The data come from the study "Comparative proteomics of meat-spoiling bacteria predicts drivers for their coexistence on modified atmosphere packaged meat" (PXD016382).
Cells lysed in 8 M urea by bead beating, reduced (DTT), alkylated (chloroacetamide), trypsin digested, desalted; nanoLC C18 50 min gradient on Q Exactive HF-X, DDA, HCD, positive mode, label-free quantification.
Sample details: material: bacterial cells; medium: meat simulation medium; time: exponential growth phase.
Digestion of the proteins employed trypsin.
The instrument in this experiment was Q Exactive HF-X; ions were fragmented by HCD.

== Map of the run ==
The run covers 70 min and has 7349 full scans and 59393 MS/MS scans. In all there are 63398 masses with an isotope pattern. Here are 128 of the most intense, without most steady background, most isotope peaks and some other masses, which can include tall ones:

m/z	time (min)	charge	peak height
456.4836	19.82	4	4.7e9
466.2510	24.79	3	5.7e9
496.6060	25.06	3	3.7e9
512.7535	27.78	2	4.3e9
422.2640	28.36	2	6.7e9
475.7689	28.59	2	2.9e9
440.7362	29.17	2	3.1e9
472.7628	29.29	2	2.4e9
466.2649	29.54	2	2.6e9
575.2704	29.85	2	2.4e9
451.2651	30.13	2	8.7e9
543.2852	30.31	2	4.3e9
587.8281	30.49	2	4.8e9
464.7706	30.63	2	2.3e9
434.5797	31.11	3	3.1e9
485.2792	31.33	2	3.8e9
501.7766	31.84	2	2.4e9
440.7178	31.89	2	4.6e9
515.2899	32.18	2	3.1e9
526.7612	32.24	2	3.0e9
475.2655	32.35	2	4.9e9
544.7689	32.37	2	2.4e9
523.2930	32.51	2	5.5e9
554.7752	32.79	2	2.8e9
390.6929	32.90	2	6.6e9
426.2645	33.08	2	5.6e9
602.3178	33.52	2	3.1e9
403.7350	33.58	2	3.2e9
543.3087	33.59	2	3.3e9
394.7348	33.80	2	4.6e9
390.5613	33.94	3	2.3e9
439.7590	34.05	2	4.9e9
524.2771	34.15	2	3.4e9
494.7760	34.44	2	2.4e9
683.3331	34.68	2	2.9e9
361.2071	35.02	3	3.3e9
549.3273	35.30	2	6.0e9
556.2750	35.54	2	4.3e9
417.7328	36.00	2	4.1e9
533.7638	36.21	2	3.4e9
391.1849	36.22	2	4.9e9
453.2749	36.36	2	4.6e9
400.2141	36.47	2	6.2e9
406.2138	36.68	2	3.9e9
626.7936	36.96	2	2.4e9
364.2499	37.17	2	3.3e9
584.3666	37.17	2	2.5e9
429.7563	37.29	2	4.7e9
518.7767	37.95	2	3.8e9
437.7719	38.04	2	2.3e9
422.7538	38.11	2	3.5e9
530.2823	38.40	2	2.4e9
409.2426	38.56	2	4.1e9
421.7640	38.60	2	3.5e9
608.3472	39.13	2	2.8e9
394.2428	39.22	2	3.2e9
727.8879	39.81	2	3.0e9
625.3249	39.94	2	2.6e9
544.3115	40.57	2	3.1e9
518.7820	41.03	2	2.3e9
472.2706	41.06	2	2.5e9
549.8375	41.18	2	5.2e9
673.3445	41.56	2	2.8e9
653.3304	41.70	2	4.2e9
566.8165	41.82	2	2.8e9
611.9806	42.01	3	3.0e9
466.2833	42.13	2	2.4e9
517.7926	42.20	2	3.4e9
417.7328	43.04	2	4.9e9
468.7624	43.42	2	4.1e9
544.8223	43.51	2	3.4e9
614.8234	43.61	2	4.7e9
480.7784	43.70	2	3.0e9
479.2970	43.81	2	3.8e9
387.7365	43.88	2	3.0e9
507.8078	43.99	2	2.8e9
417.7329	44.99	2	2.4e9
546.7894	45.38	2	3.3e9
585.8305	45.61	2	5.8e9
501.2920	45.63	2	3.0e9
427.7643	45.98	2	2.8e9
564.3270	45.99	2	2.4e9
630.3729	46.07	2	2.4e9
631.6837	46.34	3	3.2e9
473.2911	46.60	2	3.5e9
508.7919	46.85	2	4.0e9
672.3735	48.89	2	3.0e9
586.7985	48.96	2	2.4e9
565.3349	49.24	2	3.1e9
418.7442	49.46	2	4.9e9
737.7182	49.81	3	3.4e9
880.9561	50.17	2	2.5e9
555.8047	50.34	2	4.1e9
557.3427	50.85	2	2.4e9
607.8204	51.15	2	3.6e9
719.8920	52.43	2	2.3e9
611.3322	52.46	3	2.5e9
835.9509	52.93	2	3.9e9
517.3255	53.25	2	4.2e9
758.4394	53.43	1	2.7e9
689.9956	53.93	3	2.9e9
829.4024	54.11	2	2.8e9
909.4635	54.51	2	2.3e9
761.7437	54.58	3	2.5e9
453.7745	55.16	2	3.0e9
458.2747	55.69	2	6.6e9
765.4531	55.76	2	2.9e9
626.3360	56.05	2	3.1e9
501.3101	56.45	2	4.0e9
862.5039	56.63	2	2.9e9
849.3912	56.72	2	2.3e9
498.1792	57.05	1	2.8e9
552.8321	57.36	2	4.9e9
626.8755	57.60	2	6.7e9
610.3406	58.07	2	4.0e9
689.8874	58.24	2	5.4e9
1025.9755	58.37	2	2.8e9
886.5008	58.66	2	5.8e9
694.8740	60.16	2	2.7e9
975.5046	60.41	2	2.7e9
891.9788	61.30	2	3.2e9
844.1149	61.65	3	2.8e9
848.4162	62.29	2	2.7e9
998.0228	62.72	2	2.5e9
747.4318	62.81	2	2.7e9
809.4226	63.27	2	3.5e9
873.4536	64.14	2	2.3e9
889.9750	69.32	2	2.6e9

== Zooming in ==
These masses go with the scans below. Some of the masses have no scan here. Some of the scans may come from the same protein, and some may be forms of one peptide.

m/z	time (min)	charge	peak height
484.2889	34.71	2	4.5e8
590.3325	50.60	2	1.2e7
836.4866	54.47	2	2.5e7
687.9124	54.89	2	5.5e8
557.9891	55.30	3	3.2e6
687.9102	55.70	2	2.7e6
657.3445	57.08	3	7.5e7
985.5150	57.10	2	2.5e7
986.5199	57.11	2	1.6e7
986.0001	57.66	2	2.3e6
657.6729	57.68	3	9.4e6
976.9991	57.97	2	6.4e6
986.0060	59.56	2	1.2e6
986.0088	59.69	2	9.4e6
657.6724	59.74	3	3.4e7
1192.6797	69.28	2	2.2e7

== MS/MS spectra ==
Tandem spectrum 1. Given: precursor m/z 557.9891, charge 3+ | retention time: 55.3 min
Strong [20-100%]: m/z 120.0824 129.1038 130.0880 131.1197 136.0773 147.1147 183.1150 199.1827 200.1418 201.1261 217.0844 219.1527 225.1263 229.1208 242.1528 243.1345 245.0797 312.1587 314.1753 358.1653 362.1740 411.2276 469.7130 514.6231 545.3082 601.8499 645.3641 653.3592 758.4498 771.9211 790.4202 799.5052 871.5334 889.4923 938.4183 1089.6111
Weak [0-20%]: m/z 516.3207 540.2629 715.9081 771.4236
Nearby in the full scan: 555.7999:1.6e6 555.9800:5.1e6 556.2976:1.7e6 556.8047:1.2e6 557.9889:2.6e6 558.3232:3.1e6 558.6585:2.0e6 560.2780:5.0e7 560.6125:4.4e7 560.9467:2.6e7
Peptide: LQEVLSLVHLETYK
Conf.: 0.99
Ion assignments: 790.4202 y6, 242.1528 b2, 601.8499 y10++, 136.0773 Y immonium, 147.1147 y1, 889.4923 y7, 545.3082 y9++, 129.1038 y1-H2O, 225.1263 b2-NH3, 1089.6111 y9, 653.3592 y5, 411.2276 y3, 771.9211 y13-NH3++ M+1, 130.0880 y1-NH3, 771.4236 y13-NH3++, 715.9081 y12++
Apparently also in the isolation window: DEIIEELVR [z=2] - 245.0797 b2, 358.1653 b3, 516.3207 y4, 645.3641 y5, 758.4498 y6, 871.5334 y7

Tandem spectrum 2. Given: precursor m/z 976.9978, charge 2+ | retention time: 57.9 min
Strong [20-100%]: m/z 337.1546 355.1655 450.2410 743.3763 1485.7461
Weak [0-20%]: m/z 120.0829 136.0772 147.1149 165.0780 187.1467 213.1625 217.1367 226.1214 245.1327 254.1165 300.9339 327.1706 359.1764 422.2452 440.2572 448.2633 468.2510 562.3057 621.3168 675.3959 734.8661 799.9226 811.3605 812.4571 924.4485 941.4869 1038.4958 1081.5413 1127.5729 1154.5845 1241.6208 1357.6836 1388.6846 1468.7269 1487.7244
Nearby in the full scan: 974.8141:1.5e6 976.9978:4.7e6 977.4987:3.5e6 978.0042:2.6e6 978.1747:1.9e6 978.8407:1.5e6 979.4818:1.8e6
Peptide: N(-nh3)GVTIPFNWEHINGPFK
Conf.: 0.70
Ion assignments: 355.1655 b4, 1485.7461 y12, 337.1546 b4-H2O, 743.3763 y12++, 450.2410 b5-H2O, 812.4571 y7, 562.3057 y5, 1468.7269 y12-NH3, 440.2572 a5, 359.1764 int(PFN), 941.4869 y8, 1241.6208 y10, 1127.5729 y9, 675.3959 y6, 799.9226 y13++, 811.3605 int(PFNWEH), 327.1706 a4, 734.8661 y12-NH3++, 1487.7244 b13-H2O, 448.2633 y4, 621.3168 y10++, 254.1165 b3, 147.1149 y1, 1388.6846 y11, 226.1214 a3, 217.1367 int(PF-CO), 120.0829 F immonium, 468.2510 b5, 245.1327 int(PF)

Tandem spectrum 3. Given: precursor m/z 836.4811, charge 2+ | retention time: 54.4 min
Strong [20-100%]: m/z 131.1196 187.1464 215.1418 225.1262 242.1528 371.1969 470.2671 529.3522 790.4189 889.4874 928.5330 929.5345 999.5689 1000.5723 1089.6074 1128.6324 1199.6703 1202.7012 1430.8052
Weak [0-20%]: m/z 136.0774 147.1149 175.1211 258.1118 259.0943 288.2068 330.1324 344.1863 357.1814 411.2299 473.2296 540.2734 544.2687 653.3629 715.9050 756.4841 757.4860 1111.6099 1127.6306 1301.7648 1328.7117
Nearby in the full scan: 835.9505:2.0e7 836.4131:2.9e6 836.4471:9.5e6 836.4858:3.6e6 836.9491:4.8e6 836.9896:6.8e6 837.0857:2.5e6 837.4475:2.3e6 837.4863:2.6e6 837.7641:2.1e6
The same neutral mass as scan 1, in a different charge state. Shared peaks include scan 1's b2, y1, y3, y5, y6, y7, y9 and y12++.
Peptide: LQEVLSLVHLETYK
Conf.: 0.99
Ion assignments: 242.1528 b2, 371.1969 b3, 1089.6074 y9, 1202.7012 y10, 790.4189 y6, 470.2671 b4, 1430.8052 y12, 889.4874 y7, 225.1262 b2-NH3, 1301.7648 y11, 147.1149 y1, 653.3629 y5, 357.1814 int(QEV), 411.2299 y3, 258.1118 int(QE), 540.2734 y4, 136.0774 Y immonium, 715.9050 y12++
Apparently also in the isolation window: TLEEAQAGDNIGALLR [z=2] - 175.1211 y1, 215.1418 b2, 288.2068 y2, 344.1863 b3, 473.2296 b4, 529.3522 y5, 544.2687 b5, 756.4841 y7, 928.5330 y9, 999.5689 y10, 1127.6306 y11

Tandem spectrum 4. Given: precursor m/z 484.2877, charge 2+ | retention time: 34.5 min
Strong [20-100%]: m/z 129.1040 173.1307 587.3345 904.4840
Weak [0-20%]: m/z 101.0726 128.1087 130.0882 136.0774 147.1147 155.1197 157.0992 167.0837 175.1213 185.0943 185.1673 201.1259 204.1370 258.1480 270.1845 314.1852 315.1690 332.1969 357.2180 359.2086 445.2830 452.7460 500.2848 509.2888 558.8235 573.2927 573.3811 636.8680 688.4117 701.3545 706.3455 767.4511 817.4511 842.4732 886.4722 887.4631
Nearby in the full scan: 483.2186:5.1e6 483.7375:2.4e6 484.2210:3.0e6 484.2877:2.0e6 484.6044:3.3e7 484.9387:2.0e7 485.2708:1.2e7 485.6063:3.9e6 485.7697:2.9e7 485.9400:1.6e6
Peptide: SIELQHLK
Conf.: 0.70
Ion assignments: 173.1307 a2, 129.1040 y1-H2O, 201.1259 b2, 147.1147 y1, 767.4511 y6, 130.0882 y1-NH3

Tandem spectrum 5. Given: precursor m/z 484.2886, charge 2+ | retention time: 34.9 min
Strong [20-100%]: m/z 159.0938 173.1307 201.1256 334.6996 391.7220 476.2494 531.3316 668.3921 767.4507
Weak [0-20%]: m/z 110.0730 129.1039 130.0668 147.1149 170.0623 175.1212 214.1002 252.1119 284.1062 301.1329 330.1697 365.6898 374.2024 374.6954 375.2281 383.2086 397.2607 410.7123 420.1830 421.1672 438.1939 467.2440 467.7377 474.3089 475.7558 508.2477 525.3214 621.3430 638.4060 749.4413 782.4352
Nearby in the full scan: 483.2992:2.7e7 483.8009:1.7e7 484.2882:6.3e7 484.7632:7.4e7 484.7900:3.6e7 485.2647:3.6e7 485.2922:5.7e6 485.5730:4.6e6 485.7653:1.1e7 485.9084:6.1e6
Peptide: SIELQHLK
Conf.: 0.99
Ion assignments: 173.1307 a2, 767.4507 y6, 201.1256 b2, 110.0730 H immonium, 638.4060 y5, 397.2607 y3, 749.4413 y6-H2O, 147.1149 y1, 129.1039 y1-H2O, 525.3214 y4, 330.1697 b3

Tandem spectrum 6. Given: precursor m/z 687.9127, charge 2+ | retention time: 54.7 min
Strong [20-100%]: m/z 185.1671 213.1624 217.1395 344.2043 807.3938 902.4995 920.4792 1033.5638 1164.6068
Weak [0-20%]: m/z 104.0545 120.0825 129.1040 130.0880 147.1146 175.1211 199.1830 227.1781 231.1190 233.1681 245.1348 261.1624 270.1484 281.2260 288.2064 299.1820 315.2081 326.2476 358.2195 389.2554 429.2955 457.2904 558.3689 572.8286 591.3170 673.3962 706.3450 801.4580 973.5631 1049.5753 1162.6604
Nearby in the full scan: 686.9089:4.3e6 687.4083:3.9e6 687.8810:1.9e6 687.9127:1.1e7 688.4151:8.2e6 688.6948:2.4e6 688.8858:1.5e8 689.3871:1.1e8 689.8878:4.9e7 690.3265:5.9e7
Peptide: VLLFTQDGQLIK
Conf.: 0.99
Ion assignments: 213.1624 b2, 185.1671 a2, 902.4995 y8, 1049.5753 y9, 326.2476 b3, 1162.6604 y10, 147.1146 y1, 233.1681 int(LF-CO), 120.0825 F immonium, 558.3689 y5, 227.1781 int(LL), 801.4580 y7, 673.3962 y6, 199.1830 int(LL-CO), 261.1624 int(LF), 572.8286 y10-H2O++, 129.1040 y1-H2O, 130.0880 y1-NH3
Apparently also in the isolation window: LVMLLTDSDTIR [z=2] - 175.1211 y1, 288.2064 y2, 344.2043 b3, 389.2554 y3, 457.2904 b4, 591.3170 y5, 706.3450 y6, 807.3938 y7, 920.4792 y8, 1033.5638 y9, 1164.6068 y10

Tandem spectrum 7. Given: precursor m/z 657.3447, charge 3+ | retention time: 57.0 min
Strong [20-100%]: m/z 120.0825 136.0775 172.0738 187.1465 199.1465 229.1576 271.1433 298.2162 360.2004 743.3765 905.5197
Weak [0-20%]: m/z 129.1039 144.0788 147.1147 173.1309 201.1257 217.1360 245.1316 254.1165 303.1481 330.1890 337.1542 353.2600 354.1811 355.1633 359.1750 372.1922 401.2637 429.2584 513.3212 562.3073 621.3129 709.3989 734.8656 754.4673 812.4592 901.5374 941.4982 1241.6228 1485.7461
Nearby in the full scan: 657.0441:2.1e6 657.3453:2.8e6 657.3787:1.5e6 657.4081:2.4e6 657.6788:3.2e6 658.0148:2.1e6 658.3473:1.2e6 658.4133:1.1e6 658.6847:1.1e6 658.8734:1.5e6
Peptide: NGVTIPFNWEHINGPFK
Conf.: 0.99
Ion assignments: 743.3765 y12++, 172.0738 b2, 271.1433 b3, 120.0825 F immonium, 359.1750 int(PFN), 217.1360 int(PF-CO), 354.1811 b4-H2O, 144.0788 a2, 812.4592 y7, 254.1165 b3-NH3, 1485.7461 y12, 245.1316 int(PF), 734.8656 y12-NH3++, 173.1309 int(VT-CO), 562.3073 y5, 129.1039 y1-H2O, 355.1633 b4-NH3, 621.3129 y10++, 1241.6228 y10, 201.1257 int(VT), 941.4982 y8, 372.1922 b4, 147.1147 y1
Apparently also in the isolation window: RATLALQFYPVLAGSAYK [z=3] - 513.3212 b5, 709.3989 y7, 754.4673 b7, 901.5374 b8, 905.5197 y9

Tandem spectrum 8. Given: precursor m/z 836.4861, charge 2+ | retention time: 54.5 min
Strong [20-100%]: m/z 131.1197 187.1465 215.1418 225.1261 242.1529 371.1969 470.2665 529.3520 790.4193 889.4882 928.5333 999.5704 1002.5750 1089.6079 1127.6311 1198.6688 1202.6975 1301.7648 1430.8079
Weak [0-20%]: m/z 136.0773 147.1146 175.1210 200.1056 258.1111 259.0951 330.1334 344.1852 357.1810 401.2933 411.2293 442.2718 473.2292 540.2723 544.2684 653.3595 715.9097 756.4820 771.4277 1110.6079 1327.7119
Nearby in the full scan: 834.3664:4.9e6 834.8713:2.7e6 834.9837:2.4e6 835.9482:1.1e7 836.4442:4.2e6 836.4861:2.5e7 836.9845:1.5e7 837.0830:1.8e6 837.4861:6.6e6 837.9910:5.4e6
The same precursor as scan 3 and at about the same time. Recurring here: scan 3's y5, y6, y7, y9, y10, y11, y12 and y12++.
Peptide: LQEVLSLVHLETYK
Conf.: 0.90
Ion assignments: 242.1529 b2, 371.1969 b3, 1089.6079 y9, 1202.6975 y10, 1430.8079 y12, 790.4193 y6, 470.2665 b4, 889.4882 y7, 225.1261 b2-NH3, 1301.7648 y11, 1002.5750 y8, 771.4277 y13-NH3++, 653.3595 y5, 411.2293 y3, 357.1810 int(QEV), 258.1111 int(QE), 442.2718 a4, 540.2723 y4, 147.1146 y1, 715.9097 y12++, 136.0773 Y immonium
Apparently also in the isolation window: TLEEAQAGDNIGALLR [z=2] - 175.1210 y1, 215.1418 b2, 344.1852 b3, 401.2933 y3, 473.2292 b4, 529.3520 y5, 544.2684 b5, 756.4820 y7, 928.5333 y9, 999.5704 y10, 1127.6311 y11, 1198.6688 y12, 1327.7119 y13

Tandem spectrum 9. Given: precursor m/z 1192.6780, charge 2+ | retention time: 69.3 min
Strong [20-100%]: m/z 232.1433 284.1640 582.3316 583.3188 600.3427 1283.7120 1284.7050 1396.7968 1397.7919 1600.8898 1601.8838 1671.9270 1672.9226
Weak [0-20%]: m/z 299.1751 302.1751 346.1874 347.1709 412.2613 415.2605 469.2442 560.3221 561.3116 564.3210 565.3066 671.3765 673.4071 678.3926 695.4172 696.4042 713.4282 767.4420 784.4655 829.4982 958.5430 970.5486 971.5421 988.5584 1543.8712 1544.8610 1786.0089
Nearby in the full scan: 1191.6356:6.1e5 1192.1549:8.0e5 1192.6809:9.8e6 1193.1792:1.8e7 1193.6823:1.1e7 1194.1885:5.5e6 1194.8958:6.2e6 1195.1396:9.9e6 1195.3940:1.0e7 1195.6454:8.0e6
Peptide: STILNAIAGFIPIDEGVITINGR
Conf.: 0.99
Ion assignments: 1284.7050 y12 M+1, 1283.7120 y12, 600.3427 b6, 1672.9226 y16 M+1, 1601.8838 y15 M+1, 1600.8898 y15, 1397.7919 y13 M+1, 1671.9270 y16, 583.3188 b6-NH3, 232.1433 y2, 284.1640 b3-H2O, 582.3316 b6-H2O, 1396.7968 y13, 560.3221 y5, 346.1874 y3, 299.1751 int(LNA), 988.5584 b10, 302.1751 b3, 958.5430 y9, 412.2613 int(ILNA), 696.4042 b7-NH3, 713.4282 b7, 673.4071 y6, 1543.8712 y14, 829.4982 y8, 415.2605 b4, 970.5486 b10-H2O, 784.4655 b8, 695.4172 b7-H2O, 767.4420 b8-NH3

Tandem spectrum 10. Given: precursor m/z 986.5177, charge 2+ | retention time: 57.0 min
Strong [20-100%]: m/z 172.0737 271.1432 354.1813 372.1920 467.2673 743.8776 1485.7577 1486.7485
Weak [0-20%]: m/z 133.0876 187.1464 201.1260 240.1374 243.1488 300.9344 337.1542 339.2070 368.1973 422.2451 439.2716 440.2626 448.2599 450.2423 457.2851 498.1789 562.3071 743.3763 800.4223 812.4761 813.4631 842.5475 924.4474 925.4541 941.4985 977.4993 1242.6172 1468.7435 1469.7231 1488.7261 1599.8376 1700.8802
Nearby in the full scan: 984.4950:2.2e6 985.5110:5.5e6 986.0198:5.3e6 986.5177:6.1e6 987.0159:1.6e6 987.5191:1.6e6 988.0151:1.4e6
Peptide: NGVTIPFN(deam)WEHINGPFK isolated at M+1
Conf.: 0.55
Runners-up: NGVTIPFNWEHINGPFK isolated at M+2, probability 0.35
Either deamidation, or the instrument picked a heavier isotope.
Ion assignments for the leading candidate: 354.1813 b4-H2O, 271.1432 b3, 372.1920 b4, 467.2673 b5-H2O, 172.0737 b2, 562.3071 y5, 243.1488 a3, 448.2599 y4, 941.4985 y8

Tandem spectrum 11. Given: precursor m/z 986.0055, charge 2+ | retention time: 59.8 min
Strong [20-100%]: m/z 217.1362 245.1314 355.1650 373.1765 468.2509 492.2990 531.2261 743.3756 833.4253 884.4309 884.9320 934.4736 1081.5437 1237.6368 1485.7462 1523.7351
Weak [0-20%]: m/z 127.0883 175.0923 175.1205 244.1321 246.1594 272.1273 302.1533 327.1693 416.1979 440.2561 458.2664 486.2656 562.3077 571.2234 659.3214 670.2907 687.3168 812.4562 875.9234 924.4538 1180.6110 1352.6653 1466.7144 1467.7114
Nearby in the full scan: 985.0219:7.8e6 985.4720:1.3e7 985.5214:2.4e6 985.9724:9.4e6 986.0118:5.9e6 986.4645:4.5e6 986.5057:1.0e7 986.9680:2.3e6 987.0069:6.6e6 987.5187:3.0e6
Compared with scan 7, the neutral mass is about 0.98 Da heavier. The peaks in common include that scan's y5, y7, y12 and y12++. Moved by the same mass: scan 7's b3 to 272.1273, b4 to 373.1765.
Peptide: N(deam)GVTIPFNWEHINGPFK
Conf.: 0.90
Ion assignments: 1485.7462 y12, 355.1650 b4-H2O, 743.3756 y12++, 468.2509 b5-H2O, 373.1765 b4, 1523.7351 b13, 416.1979 int(NGPF), 302.1533 int(GPF), 458.2664 a5, 812.4562 y7, 272.1273 b3, 562.3077 y5, 244.1321 a3, 486.2656 b5

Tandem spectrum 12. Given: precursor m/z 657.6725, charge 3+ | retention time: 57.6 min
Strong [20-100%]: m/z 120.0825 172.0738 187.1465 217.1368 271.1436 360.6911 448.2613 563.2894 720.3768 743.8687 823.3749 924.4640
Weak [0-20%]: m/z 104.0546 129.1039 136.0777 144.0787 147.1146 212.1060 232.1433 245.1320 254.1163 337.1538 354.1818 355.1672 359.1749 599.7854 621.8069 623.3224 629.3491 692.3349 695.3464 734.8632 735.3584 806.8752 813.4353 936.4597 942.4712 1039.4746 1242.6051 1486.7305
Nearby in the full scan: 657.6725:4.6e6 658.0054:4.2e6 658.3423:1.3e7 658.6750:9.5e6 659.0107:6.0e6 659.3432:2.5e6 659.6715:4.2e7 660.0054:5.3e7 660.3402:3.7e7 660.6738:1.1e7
Compared with scan 7, the neutral mass is about 0.98 Da heavier. Shared peaks include that scan's b2, b3 and y1. Moved by the same mass, divided by the ion's charge: scan 7's y5 to 563.2894, y7 to 813.4353, y8 to 942.4712, y10 to 1242.6051, y10++ to 621.8069.
Peptide: NGVTIPFNWEHIN(deam)GPFK
Conf.: 0.99
Ion assignments: 743.8687 y12++, 172.0738 b2, 271.1436 b3, 120.0825 F immonium, 924.4640 y8-H2O, 448.2613 y4, 563.2894 y5, 217.1368 int(PF-CO), 245.1320 int(PF), 354.1818 b4-H2O, 359.1749 int(PFN), 813.4353 y7, 144.0787 a2, 254.1163 b3-NH3, 129.1039 y1-H2O, 1486.7305 y12, 147.1146 y1, 1242.6051 y10, 355.1672 b4-NH3, 621.8069 y10++, 735.3584 y12-NH3++, 734.8632 y12-H2O++, 942.4712 y8, 695.3464 y11++

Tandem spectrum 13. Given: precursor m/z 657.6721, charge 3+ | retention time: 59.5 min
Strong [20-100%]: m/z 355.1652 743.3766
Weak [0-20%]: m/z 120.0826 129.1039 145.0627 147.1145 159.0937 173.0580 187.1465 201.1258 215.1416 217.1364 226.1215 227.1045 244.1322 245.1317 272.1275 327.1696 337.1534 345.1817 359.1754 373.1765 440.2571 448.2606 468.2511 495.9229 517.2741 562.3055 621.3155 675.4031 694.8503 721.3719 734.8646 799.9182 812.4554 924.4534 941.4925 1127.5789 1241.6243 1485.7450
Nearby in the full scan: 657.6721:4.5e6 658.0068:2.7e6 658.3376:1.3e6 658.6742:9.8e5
Same neutral mass as scan 11, at another charge and at about the same time. Recurring here: that scan's b3, b4, y5, y7, y12 and y12++.
Peptide: N(deam)GVTIPFNWEHINGPFK
Conf.: 0.98
Ion assignments: 743.3766 y12++, 355.1652 b4-H2O, 187.1465 int(TI-CO), 217.1364 int(PF-CO), 244.1322 a3, 373.1765 b4, 468.2511 b5-H2O, 812.4554 y7, 359.1754 int(PFN), 734.8646 y12-NH3++, 621.3155 y10++, 159.0937 W immonium, 245.1317 int(PF), 272.1275 b3, 120.0826 F immonium, 1241.6243 y10, 941.4925 y8, 173.0580 b2, 562.3055 y5, 694.8503 y11++, 448.2606 y4, 1127.5789 y9, 799.9182 y13++, 1485.7450 y12, 201.1258 int(VT), 345.1817 a4, 129.1039 y1-H2O, 147.1145 y1, 215.1416 int(TI), 145.0627 a2

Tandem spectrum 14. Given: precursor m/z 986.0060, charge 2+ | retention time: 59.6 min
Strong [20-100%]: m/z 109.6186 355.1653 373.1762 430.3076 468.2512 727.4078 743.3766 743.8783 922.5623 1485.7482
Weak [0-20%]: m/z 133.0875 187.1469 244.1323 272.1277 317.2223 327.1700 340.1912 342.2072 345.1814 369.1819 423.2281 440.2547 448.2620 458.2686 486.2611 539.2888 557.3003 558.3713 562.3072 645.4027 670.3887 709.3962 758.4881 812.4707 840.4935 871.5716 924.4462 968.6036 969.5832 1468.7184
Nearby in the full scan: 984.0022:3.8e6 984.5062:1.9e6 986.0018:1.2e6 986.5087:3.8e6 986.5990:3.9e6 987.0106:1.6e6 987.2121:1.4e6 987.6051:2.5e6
Same precursor as scan 11 and at about the same time. The peaks in common include scan 11's b3, b4, b5, y5, y12 and y12++.
Peptide: N(deam)GVTIPFNWEHINGPFK
Conf.: 0.90
Ion assignments: 1485.7482 y12, 355.1653 b4-H2O, 743.8783 y12++ M+1, 468.2512 b5-H2O, 743.3766 y12++, 373.1762 b4, 458.2686 a5, 272.1277 b3, 562.3072 y5, 486.2611 b5, 345.1814 a4, 1468.7184 y12-NH3, 448.2620 y4, 244.1323 a3

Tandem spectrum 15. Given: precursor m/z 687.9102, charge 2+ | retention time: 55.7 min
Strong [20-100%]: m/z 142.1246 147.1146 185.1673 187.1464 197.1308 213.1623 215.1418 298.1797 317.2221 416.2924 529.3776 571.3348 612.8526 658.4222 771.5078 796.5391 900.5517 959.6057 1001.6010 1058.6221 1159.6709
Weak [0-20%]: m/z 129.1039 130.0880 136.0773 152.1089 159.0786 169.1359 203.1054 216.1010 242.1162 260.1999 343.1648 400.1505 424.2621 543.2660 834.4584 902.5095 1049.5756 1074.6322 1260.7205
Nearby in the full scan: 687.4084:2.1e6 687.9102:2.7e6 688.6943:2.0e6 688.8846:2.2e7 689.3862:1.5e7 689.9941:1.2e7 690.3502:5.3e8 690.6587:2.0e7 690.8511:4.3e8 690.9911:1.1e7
The same precursor as scan 6. Shared peaks include scan 6's b2, y1, y8 and y9.
Peptide: VLLFTQDGQLIK
Conf.: 0.90
Ion assignments: 147.1146 y1, 213.1623 b2, 185.1673 a2, 260.1999 y2, 129.1039 y1-H2O, 130.0880 y1-NH3, 902.5095 y8, 1049.5756 y9
Apparently also in the isolation window: AGSSDYPLNVILK [z=2] - 216.1010 b3, 796.5391 y7, 959.6057 y8, 1074.6322 y9

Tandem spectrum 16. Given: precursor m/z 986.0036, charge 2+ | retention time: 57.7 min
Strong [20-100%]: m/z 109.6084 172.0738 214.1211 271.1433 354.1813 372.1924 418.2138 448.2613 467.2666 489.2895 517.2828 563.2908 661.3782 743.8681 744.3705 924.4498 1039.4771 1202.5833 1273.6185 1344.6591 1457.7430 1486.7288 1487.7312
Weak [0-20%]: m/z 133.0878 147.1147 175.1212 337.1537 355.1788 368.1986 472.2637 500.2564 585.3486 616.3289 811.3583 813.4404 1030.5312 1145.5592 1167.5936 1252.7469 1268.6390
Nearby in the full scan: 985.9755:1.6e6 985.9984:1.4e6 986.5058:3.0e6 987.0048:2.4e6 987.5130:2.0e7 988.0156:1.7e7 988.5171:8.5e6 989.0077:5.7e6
Same neutral mass as scan 12, in a different charge state and at about the same time. Shared peaks include that scan's b2, b3, y1, y4, y5, y7, y12 and y12++.
Peptide: NGVTIPFNWEHIN(deam)GPFK
Conf.: 0.99
Ion assignments: 354.1813 b4-H2O, 1487.7312 y12 M+1, 271.1433 b3, 1486.7288 y12, 372.1924 b4, 744.3705 y12++ M+1, 172.0738 b2, 467.2666 b5-H2O, 743.8681 y12++, 448.2613 y4, 563.2908 y5, 472.2637 int(IPFN), 811.3583 int(PFNWEH), 147.1147 y1, 813.4404 y7

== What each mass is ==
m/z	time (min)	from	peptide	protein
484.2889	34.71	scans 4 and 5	SIELQHLK	ABC transporter ATP-binding protein (A0A9Q3SVV4)
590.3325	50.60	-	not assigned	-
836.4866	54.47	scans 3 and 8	LQEVLSLVHLETYK	ABC transporter ATP-binding protein (A0A9Q3SVV4)
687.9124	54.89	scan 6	VLLFTQDGQLIK	ABC transporter ATP-binding protein (A0A9Q3SVV4)
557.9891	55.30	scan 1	LQEVLSLVHLETYK	ABC transporter ATP-binding protein (A0A9Q3SVV4)
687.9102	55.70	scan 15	VLLFTQDGQLIK	ABC transporter ATP-binding protein (A0A9Q3SVV4)
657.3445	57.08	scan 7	NGVTIPFNWEHINGPFK	ABC transporter ATP-binding protein (A0A9Q3SVV4)
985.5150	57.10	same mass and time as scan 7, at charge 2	NGVTIPFNWEHINGPFK	ABC transporter ATP-binding protein (A0A9Q3SVV4)
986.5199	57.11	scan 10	NGVTIPFN(deam)WEHINGPFK isolated at M+1 (uncertain)	ABC transporter ATP-binding protein (A0A9Q3SVV4)
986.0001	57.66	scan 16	NGVTIPFNWEHIN(deam)GPFK	ABC transporter ATP-binding protein (A0A9Q3SVV4)
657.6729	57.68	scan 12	NGVTIPFNWEHIN(deam)GPFK	ABC transporter ATP-binding protein (A0A9Q3SVV4)
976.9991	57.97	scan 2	N(-nh3)GVTIPFNWEHINGPFK (uncertain)	ABC transporter ATP-binding protein (A0A9Q3SVV4), if the peptide is right
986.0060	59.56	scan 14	N(deam)GVTIPFNWEHINGPFK	ABC transporter ATP-binding protein (A0A9Q3SVV4)
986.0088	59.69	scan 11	N(deam)GVTIPFNWEHINGPFK	ABC transporter ATP-binding protein (A0A9Q3SVV4)
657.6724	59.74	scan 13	N(deam)GVTIPFNWEHINGPFK	ABC transporter ATP-binding protein (A0A9Q3SVV4)
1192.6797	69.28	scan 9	STILNAIAGFIPIDEGVITINGR	ABC transporter ATP-binding protein (A0A9Q3SVV4)

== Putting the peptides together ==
- Scans 1, 3, 5, 6, 7, 8, 9, 10, 11, 12, 13, 14, 15 and 16: 5 peptides of ABC transporter ATP-binding protein (KIJ12_06115, A0A9Q3SVV4). These scans cover residues 2-9, 43-65, 114-127, 255-271 and 338-349 of its 360 residues. Scans 2 and 4 may belong here too.